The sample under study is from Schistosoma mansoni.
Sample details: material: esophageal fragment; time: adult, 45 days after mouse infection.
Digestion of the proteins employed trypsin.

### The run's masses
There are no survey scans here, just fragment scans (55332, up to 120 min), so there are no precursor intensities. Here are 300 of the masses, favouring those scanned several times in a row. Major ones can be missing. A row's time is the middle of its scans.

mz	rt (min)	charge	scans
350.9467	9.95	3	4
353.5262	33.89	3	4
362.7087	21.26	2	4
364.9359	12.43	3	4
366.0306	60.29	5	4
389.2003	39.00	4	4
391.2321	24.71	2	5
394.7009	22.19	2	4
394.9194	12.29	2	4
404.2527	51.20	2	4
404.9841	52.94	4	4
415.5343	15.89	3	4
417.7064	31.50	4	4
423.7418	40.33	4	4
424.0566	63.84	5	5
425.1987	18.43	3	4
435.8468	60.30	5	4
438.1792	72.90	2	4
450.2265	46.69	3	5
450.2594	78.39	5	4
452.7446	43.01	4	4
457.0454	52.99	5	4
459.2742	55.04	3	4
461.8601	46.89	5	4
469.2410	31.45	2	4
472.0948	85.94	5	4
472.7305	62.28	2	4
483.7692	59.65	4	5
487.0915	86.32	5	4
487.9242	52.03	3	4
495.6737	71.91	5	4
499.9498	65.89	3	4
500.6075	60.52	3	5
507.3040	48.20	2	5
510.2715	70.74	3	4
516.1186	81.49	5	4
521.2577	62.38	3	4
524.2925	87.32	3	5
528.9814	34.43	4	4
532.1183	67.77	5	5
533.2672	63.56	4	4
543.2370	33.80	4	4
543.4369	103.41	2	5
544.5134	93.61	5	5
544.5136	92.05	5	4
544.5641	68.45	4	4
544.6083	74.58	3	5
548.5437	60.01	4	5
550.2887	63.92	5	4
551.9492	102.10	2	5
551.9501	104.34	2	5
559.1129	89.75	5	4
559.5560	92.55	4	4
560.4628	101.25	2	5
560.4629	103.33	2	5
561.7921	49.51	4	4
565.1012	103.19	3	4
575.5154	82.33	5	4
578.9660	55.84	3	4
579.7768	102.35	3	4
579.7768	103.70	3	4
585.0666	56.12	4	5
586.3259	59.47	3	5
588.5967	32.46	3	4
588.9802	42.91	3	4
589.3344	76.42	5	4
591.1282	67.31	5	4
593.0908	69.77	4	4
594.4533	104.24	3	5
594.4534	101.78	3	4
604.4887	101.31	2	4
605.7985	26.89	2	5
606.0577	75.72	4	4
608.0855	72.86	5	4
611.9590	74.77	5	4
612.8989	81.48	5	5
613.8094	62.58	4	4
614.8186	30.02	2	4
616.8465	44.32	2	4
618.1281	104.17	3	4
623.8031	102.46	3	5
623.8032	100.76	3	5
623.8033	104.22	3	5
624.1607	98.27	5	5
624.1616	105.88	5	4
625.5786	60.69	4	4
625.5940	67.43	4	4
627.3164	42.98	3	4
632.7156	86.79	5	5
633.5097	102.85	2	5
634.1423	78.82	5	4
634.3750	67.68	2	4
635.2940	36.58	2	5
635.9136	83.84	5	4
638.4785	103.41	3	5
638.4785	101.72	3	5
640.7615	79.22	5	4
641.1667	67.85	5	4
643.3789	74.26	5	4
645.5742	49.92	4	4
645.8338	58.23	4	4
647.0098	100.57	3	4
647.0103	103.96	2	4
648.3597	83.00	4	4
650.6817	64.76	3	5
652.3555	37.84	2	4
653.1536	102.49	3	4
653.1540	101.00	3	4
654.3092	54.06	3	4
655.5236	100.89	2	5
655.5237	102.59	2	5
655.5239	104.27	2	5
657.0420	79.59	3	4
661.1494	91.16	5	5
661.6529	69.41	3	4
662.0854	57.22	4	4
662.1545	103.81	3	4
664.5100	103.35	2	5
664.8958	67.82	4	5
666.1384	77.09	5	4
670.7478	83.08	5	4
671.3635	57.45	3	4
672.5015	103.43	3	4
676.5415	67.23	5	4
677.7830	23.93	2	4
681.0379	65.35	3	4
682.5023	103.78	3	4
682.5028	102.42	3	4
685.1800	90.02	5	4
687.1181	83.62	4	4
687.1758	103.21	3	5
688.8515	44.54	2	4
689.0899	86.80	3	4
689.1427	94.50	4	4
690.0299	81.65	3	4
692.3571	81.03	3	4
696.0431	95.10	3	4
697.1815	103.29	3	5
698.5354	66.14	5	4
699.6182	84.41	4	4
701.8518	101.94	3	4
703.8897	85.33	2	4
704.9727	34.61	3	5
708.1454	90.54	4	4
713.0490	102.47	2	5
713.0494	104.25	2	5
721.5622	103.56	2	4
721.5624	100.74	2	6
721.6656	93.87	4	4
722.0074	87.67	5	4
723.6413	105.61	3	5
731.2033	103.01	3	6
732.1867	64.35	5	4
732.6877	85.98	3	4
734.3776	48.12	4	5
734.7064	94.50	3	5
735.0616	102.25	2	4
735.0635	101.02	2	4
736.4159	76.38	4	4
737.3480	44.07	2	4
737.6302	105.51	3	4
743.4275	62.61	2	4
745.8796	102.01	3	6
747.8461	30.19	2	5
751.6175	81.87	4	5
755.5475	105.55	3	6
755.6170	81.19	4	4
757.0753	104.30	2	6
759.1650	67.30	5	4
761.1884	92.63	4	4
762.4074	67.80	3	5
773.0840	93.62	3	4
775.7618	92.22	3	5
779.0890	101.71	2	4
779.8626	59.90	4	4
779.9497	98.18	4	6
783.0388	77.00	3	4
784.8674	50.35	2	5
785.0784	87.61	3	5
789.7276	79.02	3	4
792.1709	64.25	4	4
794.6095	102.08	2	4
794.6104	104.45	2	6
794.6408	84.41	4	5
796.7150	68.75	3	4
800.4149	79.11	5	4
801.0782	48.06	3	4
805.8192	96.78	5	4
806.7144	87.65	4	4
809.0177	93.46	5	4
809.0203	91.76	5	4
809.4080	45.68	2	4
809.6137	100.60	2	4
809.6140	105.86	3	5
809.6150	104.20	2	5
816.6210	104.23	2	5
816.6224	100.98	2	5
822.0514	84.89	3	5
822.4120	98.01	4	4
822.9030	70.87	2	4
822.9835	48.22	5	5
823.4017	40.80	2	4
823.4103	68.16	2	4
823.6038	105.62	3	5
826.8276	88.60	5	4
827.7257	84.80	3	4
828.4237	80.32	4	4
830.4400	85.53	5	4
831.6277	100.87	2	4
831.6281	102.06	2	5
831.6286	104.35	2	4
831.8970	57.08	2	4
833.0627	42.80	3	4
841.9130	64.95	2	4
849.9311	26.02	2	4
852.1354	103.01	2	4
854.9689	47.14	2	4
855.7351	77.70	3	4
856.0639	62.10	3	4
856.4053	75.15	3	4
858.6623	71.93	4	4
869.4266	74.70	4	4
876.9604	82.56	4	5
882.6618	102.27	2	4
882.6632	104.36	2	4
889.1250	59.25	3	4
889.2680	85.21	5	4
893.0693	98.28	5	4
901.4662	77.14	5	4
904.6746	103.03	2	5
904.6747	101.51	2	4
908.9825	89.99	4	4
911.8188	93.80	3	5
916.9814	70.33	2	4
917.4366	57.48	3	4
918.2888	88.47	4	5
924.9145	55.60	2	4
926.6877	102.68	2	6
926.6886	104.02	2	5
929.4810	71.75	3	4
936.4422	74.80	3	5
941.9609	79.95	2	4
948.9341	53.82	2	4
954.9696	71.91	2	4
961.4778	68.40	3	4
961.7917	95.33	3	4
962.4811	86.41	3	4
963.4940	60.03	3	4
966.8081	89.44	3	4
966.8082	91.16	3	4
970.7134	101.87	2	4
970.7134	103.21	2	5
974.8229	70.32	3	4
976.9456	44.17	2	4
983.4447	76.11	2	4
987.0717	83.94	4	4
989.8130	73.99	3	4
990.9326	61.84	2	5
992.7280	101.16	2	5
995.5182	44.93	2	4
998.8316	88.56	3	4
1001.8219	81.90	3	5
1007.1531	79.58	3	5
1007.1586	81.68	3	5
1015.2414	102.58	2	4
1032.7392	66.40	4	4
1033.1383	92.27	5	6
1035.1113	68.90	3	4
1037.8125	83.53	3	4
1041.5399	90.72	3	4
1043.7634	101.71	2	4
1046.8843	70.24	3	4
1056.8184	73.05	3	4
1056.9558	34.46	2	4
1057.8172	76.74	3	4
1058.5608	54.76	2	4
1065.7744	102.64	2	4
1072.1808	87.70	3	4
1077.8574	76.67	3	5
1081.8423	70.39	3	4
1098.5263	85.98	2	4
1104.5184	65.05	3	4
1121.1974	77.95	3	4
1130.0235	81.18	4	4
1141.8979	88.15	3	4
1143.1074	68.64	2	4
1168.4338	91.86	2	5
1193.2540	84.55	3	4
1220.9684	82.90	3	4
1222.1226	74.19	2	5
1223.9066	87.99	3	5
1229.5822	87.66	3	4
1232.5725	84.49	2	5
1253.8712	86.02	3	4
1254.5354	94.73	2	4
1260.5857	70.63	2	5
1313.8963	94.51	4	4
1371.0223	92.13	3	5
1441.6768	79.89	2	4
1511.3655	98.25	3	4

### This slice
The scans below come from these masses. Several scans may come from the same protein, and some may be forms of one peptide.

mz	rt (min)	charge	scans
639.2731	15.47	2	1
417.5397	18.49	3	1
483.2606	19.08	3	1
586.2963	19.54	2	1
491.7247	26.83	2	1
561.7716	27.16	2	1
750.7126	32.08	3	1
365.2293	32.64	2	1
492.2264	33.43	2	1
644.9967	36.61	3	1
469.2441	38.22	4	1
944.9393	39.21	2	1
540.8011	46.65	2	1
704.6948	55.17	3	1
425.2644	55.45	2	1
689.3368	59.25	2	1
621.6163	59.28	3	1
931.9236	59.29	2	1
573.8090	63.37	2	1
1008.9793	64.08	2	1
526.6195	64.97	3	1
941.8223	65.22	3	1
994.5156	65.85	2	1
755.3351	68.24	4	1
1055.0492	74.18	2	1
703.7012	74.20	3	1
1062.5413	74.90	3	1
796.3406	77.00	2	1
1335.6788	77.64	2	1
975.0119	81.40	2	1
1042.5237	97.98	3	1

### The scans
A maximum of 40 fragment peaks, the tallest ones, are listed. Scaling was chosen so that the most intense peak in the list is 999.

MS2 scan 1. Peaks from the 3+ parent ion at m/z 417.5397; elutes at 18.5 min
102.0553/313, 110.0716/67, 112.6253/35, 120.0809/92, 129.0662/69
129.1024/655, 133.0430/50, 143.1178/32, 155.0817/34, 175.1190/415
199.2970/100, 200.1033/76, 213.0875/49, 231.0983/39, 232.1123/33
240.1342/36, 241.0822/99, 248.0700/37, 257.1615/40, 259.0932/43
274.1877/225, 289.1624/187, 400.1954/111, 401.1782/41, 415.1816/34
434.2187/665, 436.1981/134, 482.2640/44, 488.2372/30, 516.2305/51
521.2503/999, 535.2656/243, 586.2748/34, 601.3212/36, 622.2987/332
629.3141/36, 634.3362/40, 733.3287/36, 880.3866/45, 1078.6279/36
Interpreted peaks: 102.0553 is immonium E; 133.0430 is immonium C(cam); 175.1190 is y1; 213.0875 is internal-ET-H2O; 231.0983 is internal-ET; 241.0822 is internal-EE-H2O; 248.0700 is internal-SC(cam); 257.1615 is y2-NH3; 259.0932 is internal-EE; 274.1877 is y2; 400.1954 is b7-H2O²⁺; 434.2187 is y3; 482.2640 is b4-H2O; 516.2305 is internal-KEEE; 521.2503 is y4; 601.3212 is a5; 622.2987 is y5; 629.3141 is b5; 733.3287 is y6-H2O; 880.3866 is y7
Proposed peptide: LKEEETSC(cam)VR (prob. 98%)
Protein: Transmembrane protein (A0A5K4F4A3)

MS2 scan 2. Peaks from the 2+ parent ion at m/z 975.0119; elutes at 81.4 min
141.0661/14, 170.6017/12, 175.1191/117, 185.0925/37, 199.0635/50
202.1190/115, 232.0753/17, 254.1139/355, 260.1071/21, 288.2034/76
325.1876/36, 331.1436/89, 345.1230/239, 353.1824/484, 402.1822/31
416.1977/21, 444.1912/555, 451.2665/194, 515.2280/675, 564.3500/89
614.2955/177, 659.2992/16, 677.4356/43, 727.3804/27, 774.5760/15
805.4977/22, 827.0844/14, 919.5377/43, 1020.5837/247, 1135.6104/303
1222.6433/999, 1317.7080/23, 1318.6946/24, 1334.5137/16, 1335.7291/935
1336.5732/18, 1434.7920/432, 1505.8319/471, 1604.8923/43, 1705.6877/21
Interpreted peaks: 175.1191 is y1; 185.0925 is b2; 232.0753 is internal-AC(cam); 260.1071 is internal-C(cam)V; 288.2034 is y2; 331.1436 is internal-AC(cam)V; 345.1230 is b3; 402.1822 is internal-AC(cam)VA; 416.1977 is a4; 444.1912 is b4; 451.2665 is y3; 515.2280 is b5; 564.3500 is y4; 614.2955 is b6; 677.4356 is y5; 727.3804 is b7; 805.4977 is y6; 919.5377 is y7; 1020.5837 is y8; 1135.6104 is y9; 1222.6433 is y10; 1317.7080 is y11-H2O; 1318.6946 is y11-NH3; 1335.7291 is y11; 1434.7920 is y12; 1505.8319 is y13; 1604.8923 is y14
Proposed peptide: (ac)-AAC(cam)VAVISDTNQLLYLR (prob. 99%)
Protein: Trafficking protein particle complex subunit 2-like protein (G4VLM6)

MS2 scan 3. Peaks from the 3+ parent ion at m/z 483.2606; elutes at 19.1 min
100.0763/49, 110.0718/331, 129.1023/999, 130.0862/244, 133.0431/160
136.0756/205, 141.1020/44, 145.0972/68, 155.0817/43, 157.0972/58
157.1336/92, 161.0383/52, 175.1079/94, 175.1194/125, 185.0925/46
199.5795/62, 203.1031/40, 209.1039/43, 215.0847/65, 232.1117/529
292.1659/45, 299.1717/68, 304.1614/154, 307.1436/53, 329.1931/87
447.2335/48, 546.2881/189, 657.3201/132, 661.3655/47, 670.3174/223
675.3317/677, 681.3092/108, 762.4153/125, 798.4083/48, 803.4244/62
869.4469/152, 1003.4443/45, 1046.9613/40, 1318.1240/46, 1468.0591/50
Interpreted peaks: 110.0718 is immonium H; 145.0972 is a2; 155.0817 is b2-H2O; 175.1194 is y1; 329.1931 is y3; 670.3174 is y6; 798.4083 is y7; 869.4469 is y8
Proposed peptide: ATAVVHAKPDEPGR (prob. 90%)
Protein: Dynactin subunit 4 (G4VLH7)

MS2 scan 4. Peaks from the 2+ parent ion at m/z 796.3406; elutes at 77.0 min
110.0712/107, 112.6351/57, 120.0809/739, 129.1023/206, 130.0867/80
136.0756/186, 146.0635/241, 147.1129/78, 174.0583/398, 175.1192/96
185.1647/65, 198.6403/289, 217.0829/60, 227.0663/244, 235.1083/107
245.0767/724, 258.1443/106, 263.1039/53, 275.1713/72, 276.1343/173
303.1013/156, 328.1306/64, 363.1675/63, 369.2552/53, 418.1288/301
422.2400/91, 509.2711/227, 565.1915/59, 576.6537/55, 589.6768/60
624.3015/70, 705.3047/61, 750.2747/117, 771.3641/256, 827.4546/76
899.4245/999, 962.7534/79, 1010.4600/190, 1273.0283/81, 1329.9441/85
Interpreted peaks: 120.0809 is immonium F; 129.1023 is y1-H2O; 130.0867 is y1-NH3; 146.0635 is a1; 147.1129 is y1; 174.0583 is b1; 217.0829 is internal-ED-CO; 227.0663 is internal-ED-H2O; 235.1083 is internal-SF; 245.0767 is internal-ED; 258.1443 is y2-NH3; 263.1039 is internal-DF; 275.1713 is y2; 276.1343 is internal-FQ; 303.1013 is b2; 363.1675 is internal-SFQ; 418.1288 is b3; 422.2400 is y3; 509.2711 is y4; 565.1915 is b4; 624.3015 is y5; 750.2747 is b6; 771.3641 is y6; 899.4245 is y8; 1010.4600 is y9-NH3
Proposed peptide: (ac)-MEDFQGAFDSFQK (prob. 99%)
Protein: Transmembrane protein (A0A5K4F4A3)

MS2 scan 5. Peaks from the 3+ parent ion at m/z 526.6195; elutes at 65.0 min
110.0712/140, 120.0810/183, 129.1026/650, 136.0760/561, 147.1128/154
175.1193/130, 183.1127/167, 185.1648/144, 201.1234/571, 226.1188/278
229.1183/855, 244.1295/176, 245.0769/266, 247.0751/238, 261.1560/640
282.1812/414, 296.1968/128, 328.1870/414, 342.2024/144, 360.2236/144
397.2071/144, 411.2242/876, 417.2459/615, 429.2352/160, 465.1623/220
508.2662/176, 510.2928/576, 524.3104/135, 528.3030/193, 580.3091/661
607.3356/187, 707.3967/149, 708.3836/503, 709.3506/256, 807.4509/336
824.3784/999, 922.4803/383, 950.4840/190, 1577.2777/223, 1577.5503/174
Interpreted peaks: 129.1026 is y1-H2O; 136.0760 is immonium Y; 147.1128 is y1; 201.1234 is a2; 229.1183 is b2; 244.1295 is y2-NH3; 245.0769 is internal-DE; 261.1560 is y2; 328.1870 is b3; 342.2024 is internal-EVI; 360.2236 is y3; 417.2459 is y4; 429.2352 is internal-EVIS; 465.1623 is internal-DEYG; 510.2928 is b5-H2O; 528.3030 is b5; 580.3091 is y5; 709.3506 is y6; 824.3784 is y7
Proposed peptide: VEVISLIDEYGVNK (prob. 99%)
Protein: Aha1_N domain-containing protein (G4V7D8)

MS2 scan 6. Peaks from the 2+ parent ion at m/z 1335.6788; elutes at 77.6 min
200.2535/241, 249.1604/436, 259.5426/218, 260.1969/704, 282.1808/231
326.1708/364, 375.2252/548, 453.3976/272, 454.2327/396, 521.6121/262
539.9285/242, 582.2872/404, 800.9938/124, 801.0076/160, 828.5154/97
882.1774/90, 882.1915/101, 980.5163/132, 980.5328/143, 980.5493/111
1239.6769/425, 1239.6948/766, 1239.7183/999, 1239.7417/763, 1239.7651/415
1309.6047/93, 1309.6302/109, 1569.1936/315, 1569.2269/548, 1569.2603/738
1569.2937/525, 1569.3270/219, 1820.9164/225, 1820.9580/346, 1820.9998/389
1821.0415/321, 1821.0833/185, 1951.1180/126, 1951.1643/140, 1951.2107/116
Interpreted peaks: 249.1604 is a2; 260.1969 is y2; 282.1808 is internal-PLA; 326.1708 is internal-DPI; 375.2252 is y3; 454.2327 is internal-PIDQ; 582.2872 is internal-PIDQQ; 1239.7183 is y11; 1820.9998 is y16
Proposed peptide: YLGENGTDPIDQQPLAVEELIDIK (prob. 60%)
Protein: Pre-mRNA-processing factor 19 (A0A5K4F9L9), if the peptide is right

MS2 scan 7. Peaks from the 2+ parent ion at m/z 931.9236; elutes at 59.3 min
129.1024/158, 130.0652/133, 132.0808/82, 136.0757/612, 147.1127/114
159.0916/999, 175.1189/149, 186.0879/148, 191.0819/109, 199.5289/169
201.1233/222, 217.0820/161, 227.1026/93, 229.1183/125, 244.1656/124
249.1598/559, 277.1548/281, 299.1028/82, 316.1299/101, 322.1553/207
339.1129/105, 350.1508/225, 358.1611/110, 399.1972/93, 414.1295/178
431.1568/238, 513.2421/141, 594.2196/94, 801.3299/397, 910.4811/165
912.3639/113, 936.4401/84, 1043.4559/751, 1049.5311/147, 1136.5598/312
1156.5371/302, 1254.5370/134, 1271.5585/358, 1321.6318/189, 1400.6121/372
Interpreted peaks: 129.1024 is y1-H2O; 136.0757 is immonium Y; 147.1127 is y1; 159.0916 is immonium W; 249.1598 is a2; 277.1548 is b2; 316.1299 is internal-WE; 322.1553 is internal-YW-CO; 350.1508 is internal-YW; 399.1972 is y3; 431.1568 is internal-WED; 513.2421 is y4; 594.2196 is internal-YWED; 801.3299 is y6; 912.3639 is y7-H2O; 1043.4559 is y8; 1156.5371 is y9; 1254.5370 is y10-NH3; 1271.5585 is y10; 1400.6121 is y11
Proposed peptide: IYWEDLLEC(cam)QNHDK (prob. 99%)
Protein: NADH dehydrogenase [ubiquinone] iron-sulfur protein 5 (G4VNQ8)
Looks chimeric with: DLENANASLELAETSMR/2 at m/z 932.44, with 175.1189 is y1; 229.1183 is b2; 358.1611 is b3; 936.4401 is y8; 1049.5311 is y9; 1136.5598 is y10; 1321.6318 is y12

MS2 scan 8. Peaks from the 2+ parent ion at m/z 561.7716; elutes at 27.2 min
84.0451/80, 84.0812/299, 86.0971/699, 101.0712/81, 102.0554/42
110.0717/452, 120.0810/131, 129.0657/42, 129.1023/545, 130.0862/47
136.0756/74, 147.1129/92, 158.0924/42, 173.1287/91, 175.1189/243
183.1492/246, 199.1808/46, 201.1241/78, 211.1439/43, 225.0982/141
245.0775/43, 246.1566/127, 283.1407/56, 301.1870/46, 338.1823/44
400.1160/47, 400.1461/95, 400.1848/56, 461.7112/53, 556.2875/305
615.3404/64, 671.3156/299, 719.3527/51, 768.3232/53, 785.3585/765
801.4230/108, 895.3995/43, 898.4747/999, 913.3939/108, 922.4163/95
Interpreted peaks: 86.0971 is immonium L/I; 110.0717 is immonium H; 120.0810 is immonium F; 136.0756 is immonium Y; 158.0924 is y1-NH3; 173.1287 is a2; 175.1189 is y1; 201.1241 is b2; 225.0982 is internal-SH; 246.1566 is y2; 338.1823 is b3; 461.7112 is y7²⁺; 556.2875 is y4; 671.3156 is y5; 785.3585 is y6; 922.4163 is y7
Proposed peptide: ISHNDYFAR (prob. 99%)
Protein: NADH dehydrogenase [ubiquinone] 1 alpha subcomplex subunit 7 (C4Q2F9)

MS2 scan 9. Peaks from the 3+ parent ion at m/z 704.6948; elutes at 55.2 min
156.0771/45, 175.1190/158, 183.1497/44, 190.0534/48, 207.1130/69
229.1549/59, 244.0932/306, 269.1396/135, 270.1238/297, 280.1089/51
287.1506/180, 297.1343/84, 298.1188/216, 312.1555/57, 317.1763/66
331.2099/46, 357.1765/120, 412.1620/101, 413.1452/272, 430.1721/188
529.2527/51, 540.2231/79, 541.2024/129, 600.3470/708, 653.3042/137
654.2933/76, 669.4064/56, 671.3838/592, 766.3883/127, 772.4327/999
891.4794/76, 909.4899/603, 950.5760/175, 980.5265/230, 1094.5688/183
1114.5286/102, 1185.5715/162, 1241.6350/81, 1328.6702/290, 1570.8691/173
Interpreted peaks: 175.1190 is y1; 244.0932 is internal-DQ; 287.1506 is a2; 297.1343 is b2-H2O; 298.1188 is b2-NH3; 331.2099 is y3; 357.1765 is internal-DQL; 412.1620 is b3-H2O; 413.1452 is b3-NH3; 430.1721 is b3; 540.2231 is b4-H2O; 541.2024 is b4-NH3; 600.3470 is y6; 653.3042 is b5-H2O; 654.2933 is b5-NH3; 671.3838 is y7; 766.3883 is b6-H2O; 772.4327 is y8; 891.4794 is y9-H2O; 909.4899 is y9; 980.5265 is y10; 1094.5688 is y11; 1114.5286 is b9-H2O; 1185.5715 is b10-H2O; 1241.6350 is y12; 1328.6702 is y13
Proposed peptide: QWDQLISFNAHTAPATGVR (prob. 99%)
Protein: Pre-mRNA-processing factor 19 (A0A5K4F9L9)

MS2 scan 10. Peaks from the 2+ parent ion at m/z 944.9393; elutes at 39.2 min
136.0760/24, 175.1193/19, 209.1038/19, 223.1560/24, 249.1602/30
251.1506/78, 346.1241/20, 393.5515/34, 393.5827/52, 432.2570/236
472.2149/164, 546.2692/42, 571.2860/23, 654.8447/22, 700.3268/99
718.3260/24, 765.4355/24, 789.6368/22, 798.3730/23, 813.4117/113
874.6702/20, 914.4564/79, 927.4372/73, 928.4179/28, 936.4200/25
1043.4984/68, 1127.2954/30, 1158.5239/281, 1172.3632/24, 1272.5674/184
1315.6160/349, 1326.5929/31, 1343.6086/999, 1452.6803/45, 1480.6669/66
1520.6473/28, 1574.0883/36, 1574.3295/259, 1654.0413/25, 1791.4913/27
Interpreted peaks: 136.0760 is immonium Y; 209.1038 is internal-AH; 223.1560 is internal-HL-CO; 251.1506 is internal-HL; 346.1241 is internal-TED; 472.2149 is b4; 546.2692 is y4; 571.2860 is b5; 700.3268 is b6; 813.4117 is b7; 914.4564 is b8; 936.4200 is parent-NH3²⁺; 1043.4984 is b9; 1158.5239 is b10; 1272.5674 is b11; 1315.6160 is a12; 1326.5929 is b12-NH3; 1343.6086 is b12; 1452.6803 is a13; 1480.6669 is b13
Proposed peptide: RAEDVELTEDNAHLYN (prob. 99%)
Protein: ATP synthase subunit epsilon, mitochondrial (A0A5K4F785)

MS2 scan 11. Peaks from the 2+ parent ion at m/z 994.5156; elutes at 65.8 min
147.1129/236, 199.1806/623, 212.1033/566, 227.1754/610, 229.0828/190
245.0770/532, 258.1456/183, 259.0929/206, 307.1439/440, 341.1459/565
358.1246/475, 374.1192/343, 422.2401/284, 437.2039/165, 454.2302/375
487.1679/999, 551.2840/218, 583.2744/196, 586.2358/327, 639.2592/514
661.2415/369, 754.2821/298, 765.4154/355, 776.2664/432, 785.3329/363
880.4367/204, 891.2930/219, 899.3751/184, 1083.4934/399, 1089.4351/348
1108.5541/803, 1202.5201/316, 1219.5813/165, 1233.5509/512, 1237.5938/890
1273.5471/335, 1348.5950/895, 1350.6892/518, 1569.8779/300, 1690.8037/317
Interpreted peaks: 147.1129 is y1; 199.1806 is a2; 227.1754 is b2; 258.1456 is y2-NH3; 341.1459 is internal-PNE; 422.2401 is y3; 454.2302 is internal-PNEL; 551.2840 is y4; 583.2744 is internal-PNELE; 765.4154 is y6; 880.4367 is y7; 1108.5541 is y9; 1219.5813 is y10-H2O; 1237.5938 is y10; 1350.6892 is y11; 1690.8037 is y14
Proposed peptide: ILAPNELELDDTLEFQK (prob. 99%)
Protein: Short neuropeptide F (A0A3Q0KLH1)

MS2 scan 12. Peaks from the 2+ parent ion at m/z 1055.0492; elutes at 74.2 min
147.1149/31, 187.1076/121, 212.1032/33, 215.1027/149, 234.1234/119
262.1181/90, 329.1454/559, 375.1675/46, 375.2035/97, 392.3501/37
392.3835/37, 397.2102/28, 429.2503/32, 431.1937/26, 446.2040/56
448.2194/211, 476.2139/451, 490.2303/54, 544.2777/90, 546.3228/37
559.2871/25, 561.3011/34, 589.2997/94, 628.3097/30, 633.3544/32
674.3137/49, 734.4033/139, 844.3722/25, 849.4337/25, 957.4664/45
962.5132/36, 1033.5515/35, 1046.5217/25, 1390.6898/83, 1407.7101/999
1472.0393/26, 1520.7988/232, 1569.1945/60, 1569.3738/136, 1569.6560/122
Interpreted peaks: 147.1149 is y1; 187.1076 is a2; 212.1032 is internal-PN; 215.1027 is b2; 234.1234 is internal-NF-CO; 262.1181 is internal-NF; 329.1454 is b3; 375.1675 is internal-PNY; 375.2035 is internal-NFI; 446.2040 is internal-PNYA; 448.2194 is a4; 476.2139 is b4; 546.3228 is y5; 559.2871 is internal-PNYAL; 561.3011 is a5; 589.2997 is b5; 633.3544 is y6; 674.3137 is internal-PNYALD; 734.4033 is y7; 849.4337 is y8; 962.5132 is y9; 1033.5515 is y10; 1046.5217 is parent-NH3²⁺; 1390.6898 is y13-NH3; 1407.7101 is y13; 1520.7988 is y14
Proposed peptide: DVNFIIPNYALDTSLATNK (prob. 99%)
Protein: CS domain-containing protein (A0A3Q0KMU1)

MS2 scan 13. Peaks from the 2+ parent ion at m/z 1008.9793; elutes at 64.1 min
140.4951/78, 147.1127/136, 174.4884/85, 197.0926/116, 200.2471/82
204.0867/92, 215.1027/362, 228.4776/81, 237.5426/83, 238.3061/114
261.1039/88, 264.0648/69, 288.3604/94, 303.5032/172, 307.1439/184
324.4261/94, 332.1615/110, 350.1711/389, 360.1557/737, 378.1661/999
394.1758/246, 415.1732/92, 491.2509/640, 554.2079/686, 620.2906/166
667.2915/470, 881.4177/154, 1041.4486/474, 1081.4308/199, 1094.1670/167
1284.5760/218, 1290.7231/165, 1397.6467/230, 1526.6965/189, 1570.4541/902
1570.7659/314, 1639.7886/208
Interpreted peaks: 147.1127 is y1; 197.0926 is b2-H2O; 215.1027 is b2; 307.1439 is y2; 350.1711 is a3; 360.1557 is b3-H2O; 378.1661 is b3; 394.1758 is y3; 491.2509 is b4; 554.2079 is y4; 620.2906 is b5; 667.2915 is y5; 881.4177 is y7; 1041.4486 is y8; 1284.5760 is y10; 1397.6467 is y11; 1526.6965 is y12; 1639.7886 is y13
Proposed peptide: (ac)-ATYLELDKC(cam)TLLC(cam)SC(cam)K (prob. 99%)
Protein: Dynactin subunit 4 (G4VLH7)

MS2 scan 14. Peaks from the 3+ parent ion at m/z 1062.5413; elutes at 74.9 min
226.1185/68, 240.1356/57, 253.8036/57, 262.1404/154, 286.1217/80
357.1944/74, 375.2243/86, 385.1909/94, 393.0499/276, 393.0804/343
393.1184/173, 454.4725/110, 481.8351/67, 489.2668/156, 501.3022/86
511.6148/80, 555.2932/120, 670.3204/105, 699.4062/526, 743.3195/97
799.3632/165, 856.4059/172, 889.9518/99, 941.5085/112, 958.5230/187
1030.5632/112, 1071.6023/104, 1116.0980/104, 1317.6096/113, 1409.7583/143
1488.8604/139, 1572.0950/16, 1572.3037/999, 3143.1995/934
Interpreted peaks: 262.1404 is y2; 375.2243 is y3; 489.2668 is y4; 699.4062 is y6; 941.5085 is y8
Proposed peptide: VTIPAAEASSEIPPFNVDEYINQPINIDK selected as M+1 (prob. 55%)
Protein: Dynactin subunit 4 (G4VLH7), if the peptide is right

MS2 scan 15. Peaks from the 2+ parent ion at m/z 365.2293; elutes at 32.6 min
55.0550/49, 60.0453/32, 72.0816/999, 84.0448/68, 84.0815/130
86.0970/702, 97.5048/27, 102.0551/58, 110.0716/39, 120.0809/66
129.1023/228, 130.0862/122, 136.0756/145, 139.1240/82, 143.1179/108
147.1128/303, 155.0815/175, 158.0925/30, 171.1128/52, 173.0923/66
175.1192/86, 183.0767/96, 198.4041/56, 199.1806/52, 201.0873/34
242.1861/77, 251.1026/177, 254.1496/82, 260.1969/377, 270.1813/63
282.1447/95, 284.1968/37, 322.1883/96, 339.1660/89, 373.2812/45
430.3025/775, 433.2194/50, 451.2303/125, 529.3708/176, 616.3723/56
Interpreted peaks: 72.0816 is immonium V; 84.0448 is immonium E-H2O; 84.0815 is immonium K-NH3; 86.0970 is immonium L/I; 102.0551 is a1; 129.1023 is y1-H2O; 130.0862 is y1-NH3; 143.1179 is internal-AV-CO; 147.1128 is y1; 171.1128 is internal-AV; 173.0923 is a2; 183.0767 is b2-H2O; 201.0873 is b2; 242.1861 is y2-H2O; 260.1969 is y2; 270.1813 is internal-VGI; 282.1447 is b3-H2O; 284.1968 is internal-GIL; 339.1660 is b4-H2O; 373.2812 is y3; 430.3025 is y4; 529.3708 is y5
Proposed peptide: EAVGILK (prob. 99%)
Protein: Family S9 non-peptidase homologue (S09 family) (G4V8R6)

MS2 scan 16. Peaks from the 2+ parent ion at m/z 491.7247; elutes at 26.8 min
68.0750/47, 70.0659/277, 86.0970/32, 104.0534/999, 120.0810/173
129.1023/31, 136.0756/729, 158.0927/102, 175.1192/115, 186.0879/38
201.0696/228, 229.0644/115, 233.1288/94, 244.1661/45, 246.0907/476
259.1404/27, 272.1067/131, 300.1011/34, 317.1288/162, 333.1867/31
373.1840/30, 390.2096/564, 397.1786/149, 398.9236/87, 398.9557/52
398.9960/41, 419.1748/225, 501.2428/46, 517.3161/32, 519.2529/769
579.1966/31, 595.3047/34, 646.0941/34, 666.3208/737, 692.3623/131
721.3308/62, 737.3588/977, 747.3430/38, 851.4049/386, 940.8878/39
Interpreted peaks: 104.0534 is immonium M; 120.0810 is immonium F; 158.0927 is y1-NH3; 175.1192 is y1; 186.0879 is internal-NA; 229.0644 is b2-NH3; 246.0907 is b2; 259.1404 is y2-NH3; 300.1011 is b3-NH3; 317.1288 is b3; 333.1867 is y3; 373.1840 is y4-NH3; 390.2096 is y4; 501.2428 is y5-H2O; 519.2529 is y5; 666.3208 is y6; 737.3588 is y7; 851.4049 is y8
Proposed peptide: MNAFEGGTR (prob. 99%)
Protein: Aha1_N domain-containing protein (G4V7D8)

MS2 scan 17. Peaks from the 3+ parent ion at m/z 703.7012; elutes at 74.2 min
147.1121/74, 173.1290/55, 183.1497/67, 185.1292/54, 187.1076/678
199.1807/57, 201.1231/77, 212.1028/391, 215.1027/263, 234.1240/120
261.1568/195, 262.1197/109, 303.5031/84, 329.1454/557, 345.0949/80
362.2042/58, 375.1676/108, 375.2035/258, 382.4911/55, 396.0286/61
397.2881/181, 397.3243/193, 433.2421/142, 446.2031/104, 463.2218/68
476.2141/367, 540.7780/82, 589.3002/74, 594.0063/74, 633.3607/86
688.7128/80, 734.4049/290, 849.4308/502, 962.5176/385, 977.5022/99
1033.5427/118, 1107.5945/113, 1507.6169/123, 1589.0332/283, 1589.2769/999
The same neutral mass as scan 12, in a different charge state and at about the same time. Shared peaks include scan 12's b4, b5, y1, y6, y7, y8, y9 and y10.
Interpreted peaks: 147.1121 is y1; 173.1290 is internal-SL-CO; 185.1292 is internal-AL; 187.1076 is a2; 201.1231 is internal-SL; 212.1028 is internal-PN; 215.1027 is b2; 234.1240 is internal-NF-CO; 261.1568 is y2; 262.1197 is internal-NF; 329.1454 is b3; 362.2042 is y3; 375.1676 is internal-PNY; 375.2035 is internal-NFI; 433.2421 is y4; 446.2031 is internal-PNYA; 463.2218 is internal-YALD; 476.2141 is b4; 589.3002 is b5; 633.3607 is y6; 734.4049 is y7; 849.4308 is y8; 962.5176 is y9; 1033.5427 is y10
Proposed peptide: DVNFIIPNYALDTSLATNK (prob. 99%)
Protein: CS domain-containing protein (A0A3Q0KMU1)

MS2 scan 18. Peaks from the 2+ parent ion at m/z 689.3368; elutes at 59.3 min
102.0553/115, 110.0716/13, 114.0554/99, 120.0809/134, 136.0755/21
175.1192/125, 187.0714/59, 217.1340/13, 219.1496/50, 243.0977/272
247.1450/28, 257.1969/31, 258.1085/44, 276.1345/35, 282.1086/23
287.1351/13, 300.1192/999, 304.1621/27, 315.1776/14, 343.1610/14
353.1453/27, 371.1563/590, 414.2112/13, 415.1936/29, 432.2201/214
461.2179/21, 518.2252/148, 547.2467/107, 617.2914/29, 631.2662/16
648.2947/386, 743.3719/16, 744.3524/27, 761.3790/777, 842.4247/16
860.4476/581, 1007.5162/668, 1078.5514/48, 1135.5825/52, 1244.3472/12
Interpreted peaks: 102.0553 is immonium E; 114.0554 is b1; 120.0809 is immonium F; 175.1192 is y1; 187.0714 is internal-EG; 219.1496 is internal-FV-CO; 243.0977 is b2; 247.1450 is internal-FV; 258.1085 is internal-QE; 276.1345 is internal-GAF; 282.1086 is b3-H2O; 287.1351 is y2-NH3; 300.1192 is b3; 304.1621 is y2; 343.1610 is a4; 353.1453 is b4-H2O; 371.1563 is b4; 414.2112 is y3-H2O; 415.1936 is y3-NH3; 432.2201 is y3; 518.2252 is b5; 547.2467 is y4; 617.2914 is b6; 631.2662 is y5-NH3; 648.2947 is y5; 743.3719 is y6-H2O; 744.3524 is y6-NH3; 761.3790 is y6; 860.4476 is y7; 1007.5162 is y8; 1078.5514 is y9; 1135.5825 is y10
Proposed peptide: (ac)-AEGAFVITDQER (prob. 99%)
Protein: NADH dehydrogenase [ubiquinone] iron-sulfur protein 5 (G4VNQ8)

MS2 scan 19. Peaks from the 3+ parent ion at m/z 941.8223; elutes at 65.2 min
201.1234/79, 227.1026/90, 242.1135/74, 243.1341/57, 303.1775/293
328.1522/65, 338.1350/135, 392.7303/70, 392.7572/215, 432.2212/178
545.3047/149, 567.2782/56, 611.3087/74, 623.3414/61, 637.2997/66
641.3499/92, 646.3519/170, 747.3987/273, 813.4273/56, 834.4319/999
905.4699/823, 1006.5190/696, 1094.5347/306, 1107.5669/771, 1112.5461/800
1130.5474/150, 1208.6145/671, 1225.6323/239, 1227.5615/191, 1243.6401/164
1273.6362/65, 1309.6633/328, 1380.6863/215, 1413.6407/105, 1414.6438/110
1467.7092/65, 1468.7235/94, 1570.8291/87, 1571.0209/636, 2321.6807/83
Interpreted peaks: 201.1234 is internal-TV; 227.1026 is internal-PE; 243.1341 is internal-LE; 303.1775 is y2; 328.1522 is internal-PET; 432.2212 is y3; 545.3047 is y4; 623.3414 is b6-H2O; 641.3499 is b6; 646.3519 is y5; 747.3987 is y6; 813.4273 is b8; 834.4319 is y7; 905.4699 is y8; 1006.5190 is y9; 1107.5669 is y10; 1112.5461 is b11-H2O; 1130.5474 is b11; 1208.6145 is y11; 1225.6323 is b12-H2O; 1243.6401 is b12; 1309.6633 is y12; 1380.6863 is y13; 1467.7092 is y14; 1468.7235 is y14 iso1
Proposed peptide: IPETTVTAETSILSATTTTASTTLEQR (prob. 99%)
Protein: Dynactin subunit 4 (G4VLH7)

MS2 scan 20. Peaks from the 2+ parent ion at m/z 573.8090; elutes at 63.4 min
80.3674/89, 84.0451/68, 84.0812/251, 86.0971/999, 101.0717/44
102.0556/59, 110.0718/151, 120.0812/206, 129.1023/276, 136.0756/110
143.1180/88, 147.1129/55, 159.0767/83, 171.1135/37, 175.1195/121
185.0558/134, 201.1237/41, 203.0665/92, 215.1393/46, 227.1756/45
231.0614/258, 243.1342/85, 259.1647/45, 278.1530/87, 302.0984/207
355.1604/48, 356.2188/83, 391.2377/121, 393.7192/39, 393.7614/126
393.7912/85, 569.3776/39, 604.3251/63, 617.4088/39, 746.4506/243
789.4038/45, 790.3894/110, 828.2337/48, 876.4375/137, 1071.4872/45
Interpreted peaks: 84.0451 is immonium E-H2O; 84.0812 is immonium K-NH3; 86.0971 is immonium L/I; 102.0556 is immonium E; 129.1023 is y1-H2O; 143.1180 is internal-AV-CO; 147.1129 is y1; 171.1135 is internal-AV; 203.0665 is a2; 215.1393 is internal-EI-CO; 227.1756 is internal-II; 231.0614 is b2; 243.1342 is internal-EI; 278.1530 is y2; 302.0984 is b3; 356.2188 is internal-EII; 391.2377 is y3; 617.4088 is y5; 746.4506 is y6
Proposed peptide: DDAVEIILMK (prob. 99%)
Protein: CS domain-containing protein (A0A3Q0KMU1)

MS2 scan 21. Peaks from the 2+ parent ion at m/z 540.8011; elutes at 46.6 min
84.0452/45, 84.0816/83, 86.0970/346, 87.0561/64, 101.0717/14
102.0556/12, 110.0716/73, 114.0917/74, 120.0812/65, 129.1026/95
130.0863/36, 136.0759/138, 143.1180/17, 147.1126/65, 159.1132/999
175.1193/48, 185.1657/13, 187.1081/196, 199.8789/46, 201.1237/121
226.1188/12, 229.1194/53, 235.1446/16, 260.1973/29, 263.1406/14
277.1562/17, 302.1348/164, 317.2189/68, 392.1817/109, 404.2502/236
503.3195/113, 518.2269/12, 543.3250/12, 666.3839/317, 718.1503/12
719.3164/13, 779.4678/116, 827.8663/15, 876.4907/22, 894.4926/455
Interpreted peaks: 84.0816 is immonium K-NH3; 86.0970 is immonium L/I; 129.1026 is y1-H2O; 130.0863 is y1-NH3; 136.0759 is immonium Y; 147.1126 is y1; 159.1132 is a2; 187.1081 is b2; 201.1237 is internal-DI-CO; 229.1194 is internal-DI; 235.1446 is internal-YV-CO; 260.1973 is y2; 263.1406 is internal-YV; 277.1562 is internal-IY; 302.1348 is b3; 317.2189 is y3; 392.1817 is internal-DIY; 404.2502 is y4; 503.3195 is y5; 666.3839 is y6; 779.4678 is y7; 876.4907 is y8-H2O; 894.4926 is y8
Proposed peptide: SVDIYVSGLK (prob. 99%)
Protein: NADH dehydrogenase [ubiquinone] 1 alpha subcomplex subunit 7 (C4Q2F9)

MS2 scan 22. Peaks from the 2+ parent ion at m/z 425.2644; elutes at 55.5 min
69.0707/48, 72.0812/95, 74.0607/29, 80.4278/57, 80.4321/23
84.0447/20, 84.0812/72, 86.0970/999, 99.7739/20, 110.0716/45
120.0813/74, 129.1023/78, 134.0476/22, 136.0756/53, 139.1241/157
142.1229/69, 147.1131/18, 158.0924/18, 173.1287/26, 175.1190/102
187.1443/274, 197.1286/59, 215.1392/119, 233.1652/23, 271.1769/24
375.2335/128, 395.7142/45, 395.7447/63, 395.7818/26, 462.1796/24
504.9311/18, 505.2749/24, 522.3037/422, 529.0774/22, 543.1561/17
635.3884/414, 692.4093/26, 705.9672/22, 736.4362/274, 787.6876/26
Interpreted peaks: 74.0607 is immonium T; 86.0970 is immonium L/I; 120.0813 is immonium F; 158.0924 is y1-NH3; 175.1190 is y1; 187.1443 is a2; 197.1286 is b2-H2O; 215.1392 is b2; 271.1769 is y2-NH3; 375.2335 is y3; 505.2749 is y4-NH3; 522.3037 is y4; 635.3884 is y5; 736.4362 is y6
Proposed peptide: ITIFSLR (prob. 99%)
Protein: Dynactin subunit 4 (G4VLH7)

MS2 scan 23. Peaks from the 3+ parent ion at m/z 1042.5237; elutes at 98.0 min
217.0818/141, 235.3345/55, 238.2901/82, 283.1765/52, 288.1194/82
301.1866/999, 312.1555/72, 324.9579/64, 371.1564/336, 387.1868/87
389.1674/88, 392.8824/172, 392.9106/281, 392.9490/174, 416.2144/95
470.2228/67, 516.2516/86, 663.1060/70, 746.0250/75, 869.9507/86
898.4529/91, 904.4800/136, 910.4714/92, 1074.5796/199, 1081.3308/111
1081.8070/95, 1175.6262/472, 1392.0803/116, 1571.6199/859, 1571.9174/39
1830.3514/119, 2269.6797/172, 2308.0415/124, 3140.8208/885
Interpreted peaks: 217.0818 is b2; 283.1765 is y3-H2O; 288.1194 is b3; 301.1866 is y3; 312.1555 is internal-VDP; 371.1564 is b4-H2O; 387.1868 is internal-ATVD; 389.1674 is b4; 416.2144 is y4; 470.2228 is b5-H2O; 898.4529 is b9; 904.4800 is y8; 1074.5796 is y10; 1175.6262 is y11
Proposed peptide: SEATVDPVVGGAYSVFSGNITGIFDLLDPGK (prob. 90%)
Protein: Aha1_N domain-containing protein (G4V7D8)

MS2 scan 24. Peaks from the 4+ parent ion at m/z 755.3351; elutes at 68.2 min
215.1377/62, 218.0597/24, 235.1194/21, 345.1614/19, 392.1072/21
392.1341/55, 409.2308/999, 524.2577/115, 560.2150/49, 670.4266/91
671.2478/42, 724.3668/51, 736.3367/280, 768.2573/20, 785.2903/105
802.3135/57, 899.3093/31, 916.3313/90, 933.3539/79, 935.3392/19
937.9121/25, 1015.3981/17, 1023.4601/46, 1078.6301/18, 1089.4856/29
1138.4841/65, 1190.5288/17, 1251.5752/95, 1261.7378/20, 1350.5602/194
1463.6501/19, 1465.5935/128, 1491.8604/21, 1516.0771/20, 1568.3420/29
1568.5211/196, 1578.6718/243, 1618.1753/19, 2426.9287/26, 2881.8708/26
Interpreted peaks: 218.0597 is b2; 235.1194 is internal-PH; 345.1614 is internal-NMV; 409.2308 is y3; 524.2577 is y4; 560.2150 is b5; 671.2478 is b6-NH3; 736.3367 is y6; 785.2903 is b7-NH3; 802.3135 is b7; 916.3313 is b8-NH3; 933.3539 is b8; 1015.3981 is b9-NH3; 1190.5288 is b20²⁺
Proposed peptide: GC(cam)DNLQNMVIDC(cam)TTEFLRDPDDPHR (prob. 90%)
Protein: Family S9 non-peptidase homologue (S09 family) (G4V8R6)

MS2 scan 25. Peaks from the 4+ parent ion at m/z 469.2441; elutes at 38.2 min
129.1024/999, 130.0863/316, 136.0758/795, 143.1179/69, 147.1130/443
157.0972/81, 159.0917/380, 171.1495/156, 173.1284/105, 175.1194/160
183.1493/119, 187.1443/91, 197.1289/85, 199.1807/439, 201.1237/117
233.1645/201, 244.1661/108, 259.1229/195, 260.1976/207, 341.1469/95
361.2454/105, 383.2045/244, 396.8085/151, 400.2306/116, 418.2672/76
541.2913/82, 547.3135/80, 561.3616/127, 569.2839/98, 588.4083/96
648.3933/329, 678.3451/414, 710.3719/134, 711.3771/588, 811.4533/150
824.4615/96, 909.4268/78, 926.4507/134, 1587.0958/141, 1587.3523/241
Interpreted peaks: 129.1024 is y1-H2O; 130.0863 is y1-NH3; 136.0758 is immonium Y; 147.1130 is y1; 159.0917 is immonium W; 173.1284 is internal-SL-CO; 201.1237 is internal-SL; 260.1976 is y2; 341.1469 is internal-PEN; 361.2454 is y3; 383.2045 is b3-NH3; 400.2306 is b3; 561.3616 is y5; 569.2839 is b4-NH3; 648.3933 is y6; 811.4533 is y7; 909.4268 is b7-NH3; 926.4507 is b7
Proposed peptide: KRDWPENHYSSLTLK (prob. 99%)
Protein: Aha1_N domain-containing protein (G4V7D8)

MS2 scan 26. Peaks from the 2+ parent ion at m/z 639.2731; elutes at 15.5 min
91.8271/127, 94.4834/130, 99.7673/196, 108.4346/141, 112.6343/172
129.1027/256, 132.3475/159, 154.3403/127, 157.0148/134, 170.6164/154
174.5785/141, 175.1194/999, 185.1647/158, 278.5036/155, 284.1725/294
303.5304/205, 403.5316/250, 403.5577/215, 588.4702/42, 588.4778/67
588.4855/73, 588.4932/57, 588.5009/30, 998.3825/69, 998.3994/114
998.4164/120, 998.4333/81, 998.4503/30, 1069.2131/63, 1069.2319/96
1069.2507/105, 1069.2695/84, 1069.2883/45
Interpreted peaks: no assignments
Proposed peptide: not identified

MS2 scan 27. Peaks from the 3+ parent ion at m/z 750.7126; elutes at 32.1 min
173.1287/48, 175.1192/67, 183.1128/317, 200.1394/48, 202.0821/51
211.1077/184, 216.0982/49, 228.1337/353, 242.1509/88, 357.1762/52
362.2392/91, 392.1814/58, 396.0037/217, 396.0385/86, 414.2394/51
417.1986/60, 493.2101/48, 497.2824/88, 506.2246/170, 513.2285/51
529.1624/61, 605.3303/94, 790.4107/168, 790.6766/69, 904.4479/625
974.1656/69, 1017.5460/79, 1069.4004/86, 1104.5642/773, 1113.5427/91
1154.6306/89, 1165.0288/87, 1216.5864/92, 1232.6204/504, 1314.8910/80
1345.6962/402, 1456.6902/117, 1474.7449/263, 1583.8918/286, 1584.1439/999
Interpreted peaks: 200.1394 is a2; 202.0821 is internal-NS; 211.1077 is b2-NH3; 216.0982 is internal-QS; 228.1337 is b2; 242.1509 is internal-IQ; 362.2392 is y3; 417.1986 is internal-STVE; 605.3303 is y5; 790.4107 is y7; 904.4479 is y8; 1104.5642 is y10; 1232.6204 is y11; 1345.6962 is y12; 1474.7449 is y13
Proposed peptide: LNSSSSTVEIQSINNANESKK (prob. 99%)
Protein: Dynactin subunit 4 (G4VLH7)

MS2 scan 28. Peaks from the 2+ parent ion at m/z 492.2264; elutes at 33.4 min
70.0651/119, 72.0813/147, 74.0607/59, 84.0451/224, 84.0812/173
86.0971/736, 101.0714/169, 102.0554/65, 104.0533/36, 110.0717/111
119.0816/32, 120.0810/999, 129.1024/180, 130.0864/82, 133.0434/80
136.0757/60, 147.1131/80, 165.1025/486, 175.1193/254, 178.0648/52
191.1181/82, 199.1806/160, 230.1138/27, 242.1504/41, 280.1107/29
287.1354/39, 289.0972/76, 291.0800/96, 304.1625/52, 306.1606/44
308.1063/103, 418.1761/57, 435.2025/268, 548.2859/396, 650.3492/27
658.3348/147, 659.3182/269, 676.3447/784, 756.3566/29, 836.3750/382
Interpreted peaks: 84.0451 is immonium E-H2O; 86.0971 is immonium L/I; 101.0714 is immonium Q; 102.0554 is immonium E; 104.0533 is immonium M; 120.0810 is immonium F; 133.0434 is immonium C(cam); 175.1193 is y1; 242.1504 is internal-QI; 280.1107 is a2; 287.1354 is y2-NH3; 289.0972 is internal-C(cam)Q; 304.1625 is y2; 308.1063 is b2; 418.1761 is y3-NH3; 435.2025 is y3; 548.2859 is y4; 658.3348 is y5-H2O; 659.3182 is y5-NH3; 676.3447 is y5; 836.3750 is y6
Proposed peptide: FC(cam)QIMER (prob. 99%)
Protein: NADH dehydrogenase [ubiquinone] iron-sulfur protein 5 (G4VNQ8)

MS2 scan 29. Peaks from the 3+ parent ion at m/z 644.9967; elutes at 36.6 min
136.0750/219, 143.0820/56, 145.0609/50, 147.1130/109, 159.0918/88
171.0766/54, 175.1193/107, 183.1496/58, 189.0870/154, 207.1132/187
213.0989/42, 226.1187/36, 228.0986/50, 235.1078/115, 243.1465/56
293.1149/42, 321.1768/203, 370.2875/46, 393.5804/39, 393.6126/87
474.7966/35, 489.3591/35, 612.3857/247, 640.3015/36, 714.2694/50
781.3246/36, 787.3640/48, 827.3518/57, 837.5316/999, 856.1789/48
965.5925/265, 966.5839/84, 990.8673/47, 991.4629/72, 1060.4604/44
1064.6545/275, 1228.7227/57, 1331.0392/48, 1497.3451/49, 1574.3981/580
Interpreted peaks: no assignments
Proposed peptide: no peptide assigned

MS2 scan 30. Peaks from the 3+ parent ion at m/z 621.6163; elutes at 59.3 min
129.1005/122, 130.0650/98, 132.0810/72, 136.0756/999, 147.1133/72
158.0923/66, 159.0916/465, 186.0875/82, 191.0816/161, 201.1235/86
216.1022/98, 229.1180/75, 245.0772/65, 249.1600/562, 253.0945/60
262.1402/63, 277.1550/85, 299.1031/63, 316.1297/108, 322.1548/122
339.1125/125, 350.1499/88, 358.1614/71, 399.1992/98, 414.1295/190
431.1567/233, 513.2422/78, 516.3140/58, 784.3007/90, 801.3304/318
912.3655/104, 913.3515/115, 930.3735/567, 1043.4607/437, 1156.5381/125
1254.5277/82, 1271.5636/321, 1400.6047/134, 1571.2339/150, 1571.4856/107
The same neutral mass as scan 7, at another charge and at about the same time. The peaks in common include scan 7's y1, y3, y4, y6, y8, y9, y10 and y11.
Interpreted peaks: 136.0756 is immonium Y; 147.1133 is y1; 159.0916 is immonium W; 201.1235 is internal-DL-CO; 229.1180 is internal-DL; 245.0772 is internal-ED; 249.1600 is a2; 253.0945 is internal-HD; 262.1402 is y2; 277.1550 is b2; 316.1297 is internal-WE; 322.1548 is internal-YW-CO; 350.1499 is internal-YW; 358.1614 is internal-EDL; 399.1992 is y3; 431.1567 is internal-WED; 513.2422 is y4; 784.3007 is y6-NH3; 801.3304 is y6; 912.3655 is y7-H2O; 913.3515 is y7-NH3; 930.3735 is y7; 1043.4607 is y8; 1156.5381 is y9; 1271.5636 is y10; 1400.6047 is y11
Proposed peptide: IYWEDLLEC(cam)QNHDK (prob. 99%)
Protein: NADH dehydrogenase [ubiquinone] iron-sulfur protein 5 (G4VNQ8)

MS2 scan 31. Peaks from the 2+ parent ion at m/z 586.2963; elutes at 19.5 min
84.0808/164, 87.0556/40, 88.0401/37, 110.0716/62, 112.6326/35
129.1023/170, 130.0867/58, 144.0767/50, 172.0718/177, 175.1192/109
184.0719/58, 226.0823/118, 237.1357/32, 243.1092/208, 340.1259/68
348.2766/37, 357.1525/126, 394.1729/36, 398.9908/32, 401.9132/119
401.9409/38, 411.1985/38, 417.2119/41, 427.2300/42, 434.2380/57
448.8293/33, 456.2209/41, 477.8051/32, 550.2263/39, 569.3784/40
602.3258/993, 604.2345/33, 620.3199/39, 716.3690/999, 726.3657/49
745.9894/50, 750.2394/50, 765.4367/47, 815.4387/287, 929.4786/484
Interpreted peaks: 87.0556 is a1; 144.0767 is a2; 172.0718 is b2; 175.1192 is y1; 226.0823 is b3-NH3; 243.1092 is b3; 340.1259 is b4-NH3; 357.1525 is b4; 417.2119 is y4-NH3; 434.2380 is y4; 456.2209 is b5; 602.3258 is y6; 716.3690 is y7; 815.4387 is y8; 929.4786 is y9
Proposed peptide: NGANVNPAGTTR (prob. 99%)
Protein: Aha1_N domain-containing protein (G4V7D8)

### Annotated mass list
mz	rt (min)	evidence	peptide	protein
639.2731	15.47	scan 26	unknown	-
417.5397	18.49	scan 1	LKEEETSC(cam)VR	Transmembrane protein (A0A5K4F4A3)
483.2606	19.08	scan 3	ATAVVHAKPDEPGR	Dynactin subunit 4 (G4VLH7)
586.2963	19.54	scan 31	NGANVNPAGTTR	Aha1_N domain-containing protein (G4V7D8)
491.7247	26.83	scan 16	MNAFEGGTR	Aha1_N domain-containing protein (G4V7D8)
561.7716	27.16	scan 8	ISHNDYFAR	NADH dehydrogenase [ubiquinone] 1 alpha subcomplex subunit 7 (C4Q2F9)
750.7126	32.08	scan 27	LNSSSSTVEIQSINNANESKK	Dynactin subunit 4 (G4VLH7)
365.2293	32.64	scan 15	EAVGILK	Family S9 non-peptidase homologue (S09 family) (G4V8R6)
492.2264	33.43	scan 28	FC(cam)QIMER	NADH dehydrogenase [ubiquinone] iron-sulfur protein 5 (G4VNQ8)
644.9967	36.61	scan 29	unknown	-
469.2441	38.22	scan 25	KRDWPENHYSSLTLK	Aha1_N domain-containing protein (G4V7D8)
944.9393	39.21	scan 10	RAEDVELTEDNAHLYN	ATP synthase subunit epsilon, mitochondrial (A0A5K4F785)
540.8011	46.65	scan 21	SVDIYVSGLK	NADH dehydrogenase [ubiquinone] 1 alpha subcomplex subunit 7 (C4Q2F9)
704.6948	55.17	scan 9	QWDQLISFNAHTAPATGVR	Pre-mRNA-processing factor 19 (A0A5K4F9L9)
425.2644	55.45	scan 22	ITIFSLR	Dynactin subunit 4 (G4VLH7)
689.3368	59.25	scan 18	(ac)-AEGAFVITDQER	NADH dehydrogenase [ubiquinone] iron-sulfur protein 5 (G4VNQ8)
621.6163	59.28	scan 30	IYWEDLLEC(cam)QNHDK	NADH dehydrogenase [ubiquinone] iron-sulfur protein 5 (G4VNQ8)
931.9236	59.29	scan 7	IYWEDLLEC(cam)QNHDK	NADH dehydrogenase [ubiquinone] iron-sulfur protein 5 (G4VNQ8)
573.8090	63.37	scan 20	DDAVEIILMK	CS domain-containing protein (A0A3Q0KMU1)
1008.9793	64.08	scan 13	(ac)-ATYLELDKC(cam)TLLC(cam)SC(cam)K	Dynactin subunit 4 (G4VLH7)
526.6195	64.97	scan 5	VEVISLIDEYGVNK	Aha1_N domain-containing protein (G4V7D8)
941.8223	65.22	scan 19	IPETTVTAETSILSATTTTASTTLEQR	Dynactin subunit 4 (G4VLH7)
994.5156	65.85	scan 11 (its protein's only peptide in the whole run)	ILAPNELELDDTLEFQK	Short neuropeptide F (A0A3Q0KLH1) (rests on one peptide)
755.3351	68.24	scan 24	GC(cam)DNLQNMVIDC(cam)TTEFLRDPDDPHR	Family S9 non-peptidase homologue (S09 family) (G4V8R6)
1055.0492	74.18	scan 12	DVNFIIPNYALDTSLATNK	CS domain-containing protein (A0A3Q0KMU1)
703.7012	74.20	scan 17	DVNFIIPNYALDTSLATNK	CS domain-containing protein (A0A3Q0KMU1)
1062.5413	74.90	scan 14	VTIPAAEASSEIPPFNVDEYINQPINIDK selected as M+1 (uncertain)	Dynactin subunit 4 (G4VLH7), if the peptide is right
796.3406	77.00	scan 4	(ac)-MEDFQGAFDSFQK	Transmembrane protein (A0A5K4F4A3)
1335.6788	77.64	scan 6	YLGENGTDPIDQQPLAVEELIDIK (uncertain)	Pre-mRNA-processing factor 19 (A0A5K4F9L9), if the peptide is right
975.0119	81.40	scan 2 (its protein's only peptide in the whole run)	(ac)-AAC(cam)VAVISDTNQLLYLR	Trafficking protein particle complex subunit 2-like protein (G4VLM6) (rests on one peptide)
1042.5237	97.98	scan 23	SEATVDPVVGGAYSVFSGNITGIFDLLDPGK	Aha1_N domain-containing protein (G4V7D8)

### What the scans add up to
- Scans 1 and 4: 2 peptides of Transmembrane protein (A0A5K4F4A3). These scans cover residues 1-13 and 32-41 of its 369 residues.
- Scans 3, 13, 19, 22 and 27: 5 peptides of Dynactin subunit 4 (G4VLH7). These scans cover residues 2-17, 85-98, 370-376, 398-418 and 568-594 of its 620 residues. Scan 14 may belong here too.
- Scans 5, 16, 23, 25 and 31: 5 peptides of Aha1_N domain-containing protein (G4V7D8). These scans cover residues 106-119, 173-184, 243-273 and 281-304 of its 343 residues.
- Scans 7, 18, 28 and 30: 3 peptides of NADH dehydrogenase [ubiquinone] iron-sulfur protein 5 (G4VNQ8). These scans cover residues 2-13, 97-103 and 123-136 of its 169 residues.
- Scans 8 and 21: 2 peptides of NADH dehydrogenase [ubiquinone] 1 alpha subcomplex subunit 7 (C4Q2F9). These scans cover residues 53-61 and 70-79 of its 114 residues.
- Scans 12, 17 and 20: 2 peptides of CS domain-containing protein (A0A3Q0KMU1). These scans cover residues 7-25 and 106-115 of its 137 residues.
- Scans 15 and 24: 2 peptides of Family S9 non-peptidase homologue (S09 family) (G4V8R6). These scans cover residues 36-67 of its 105 residues.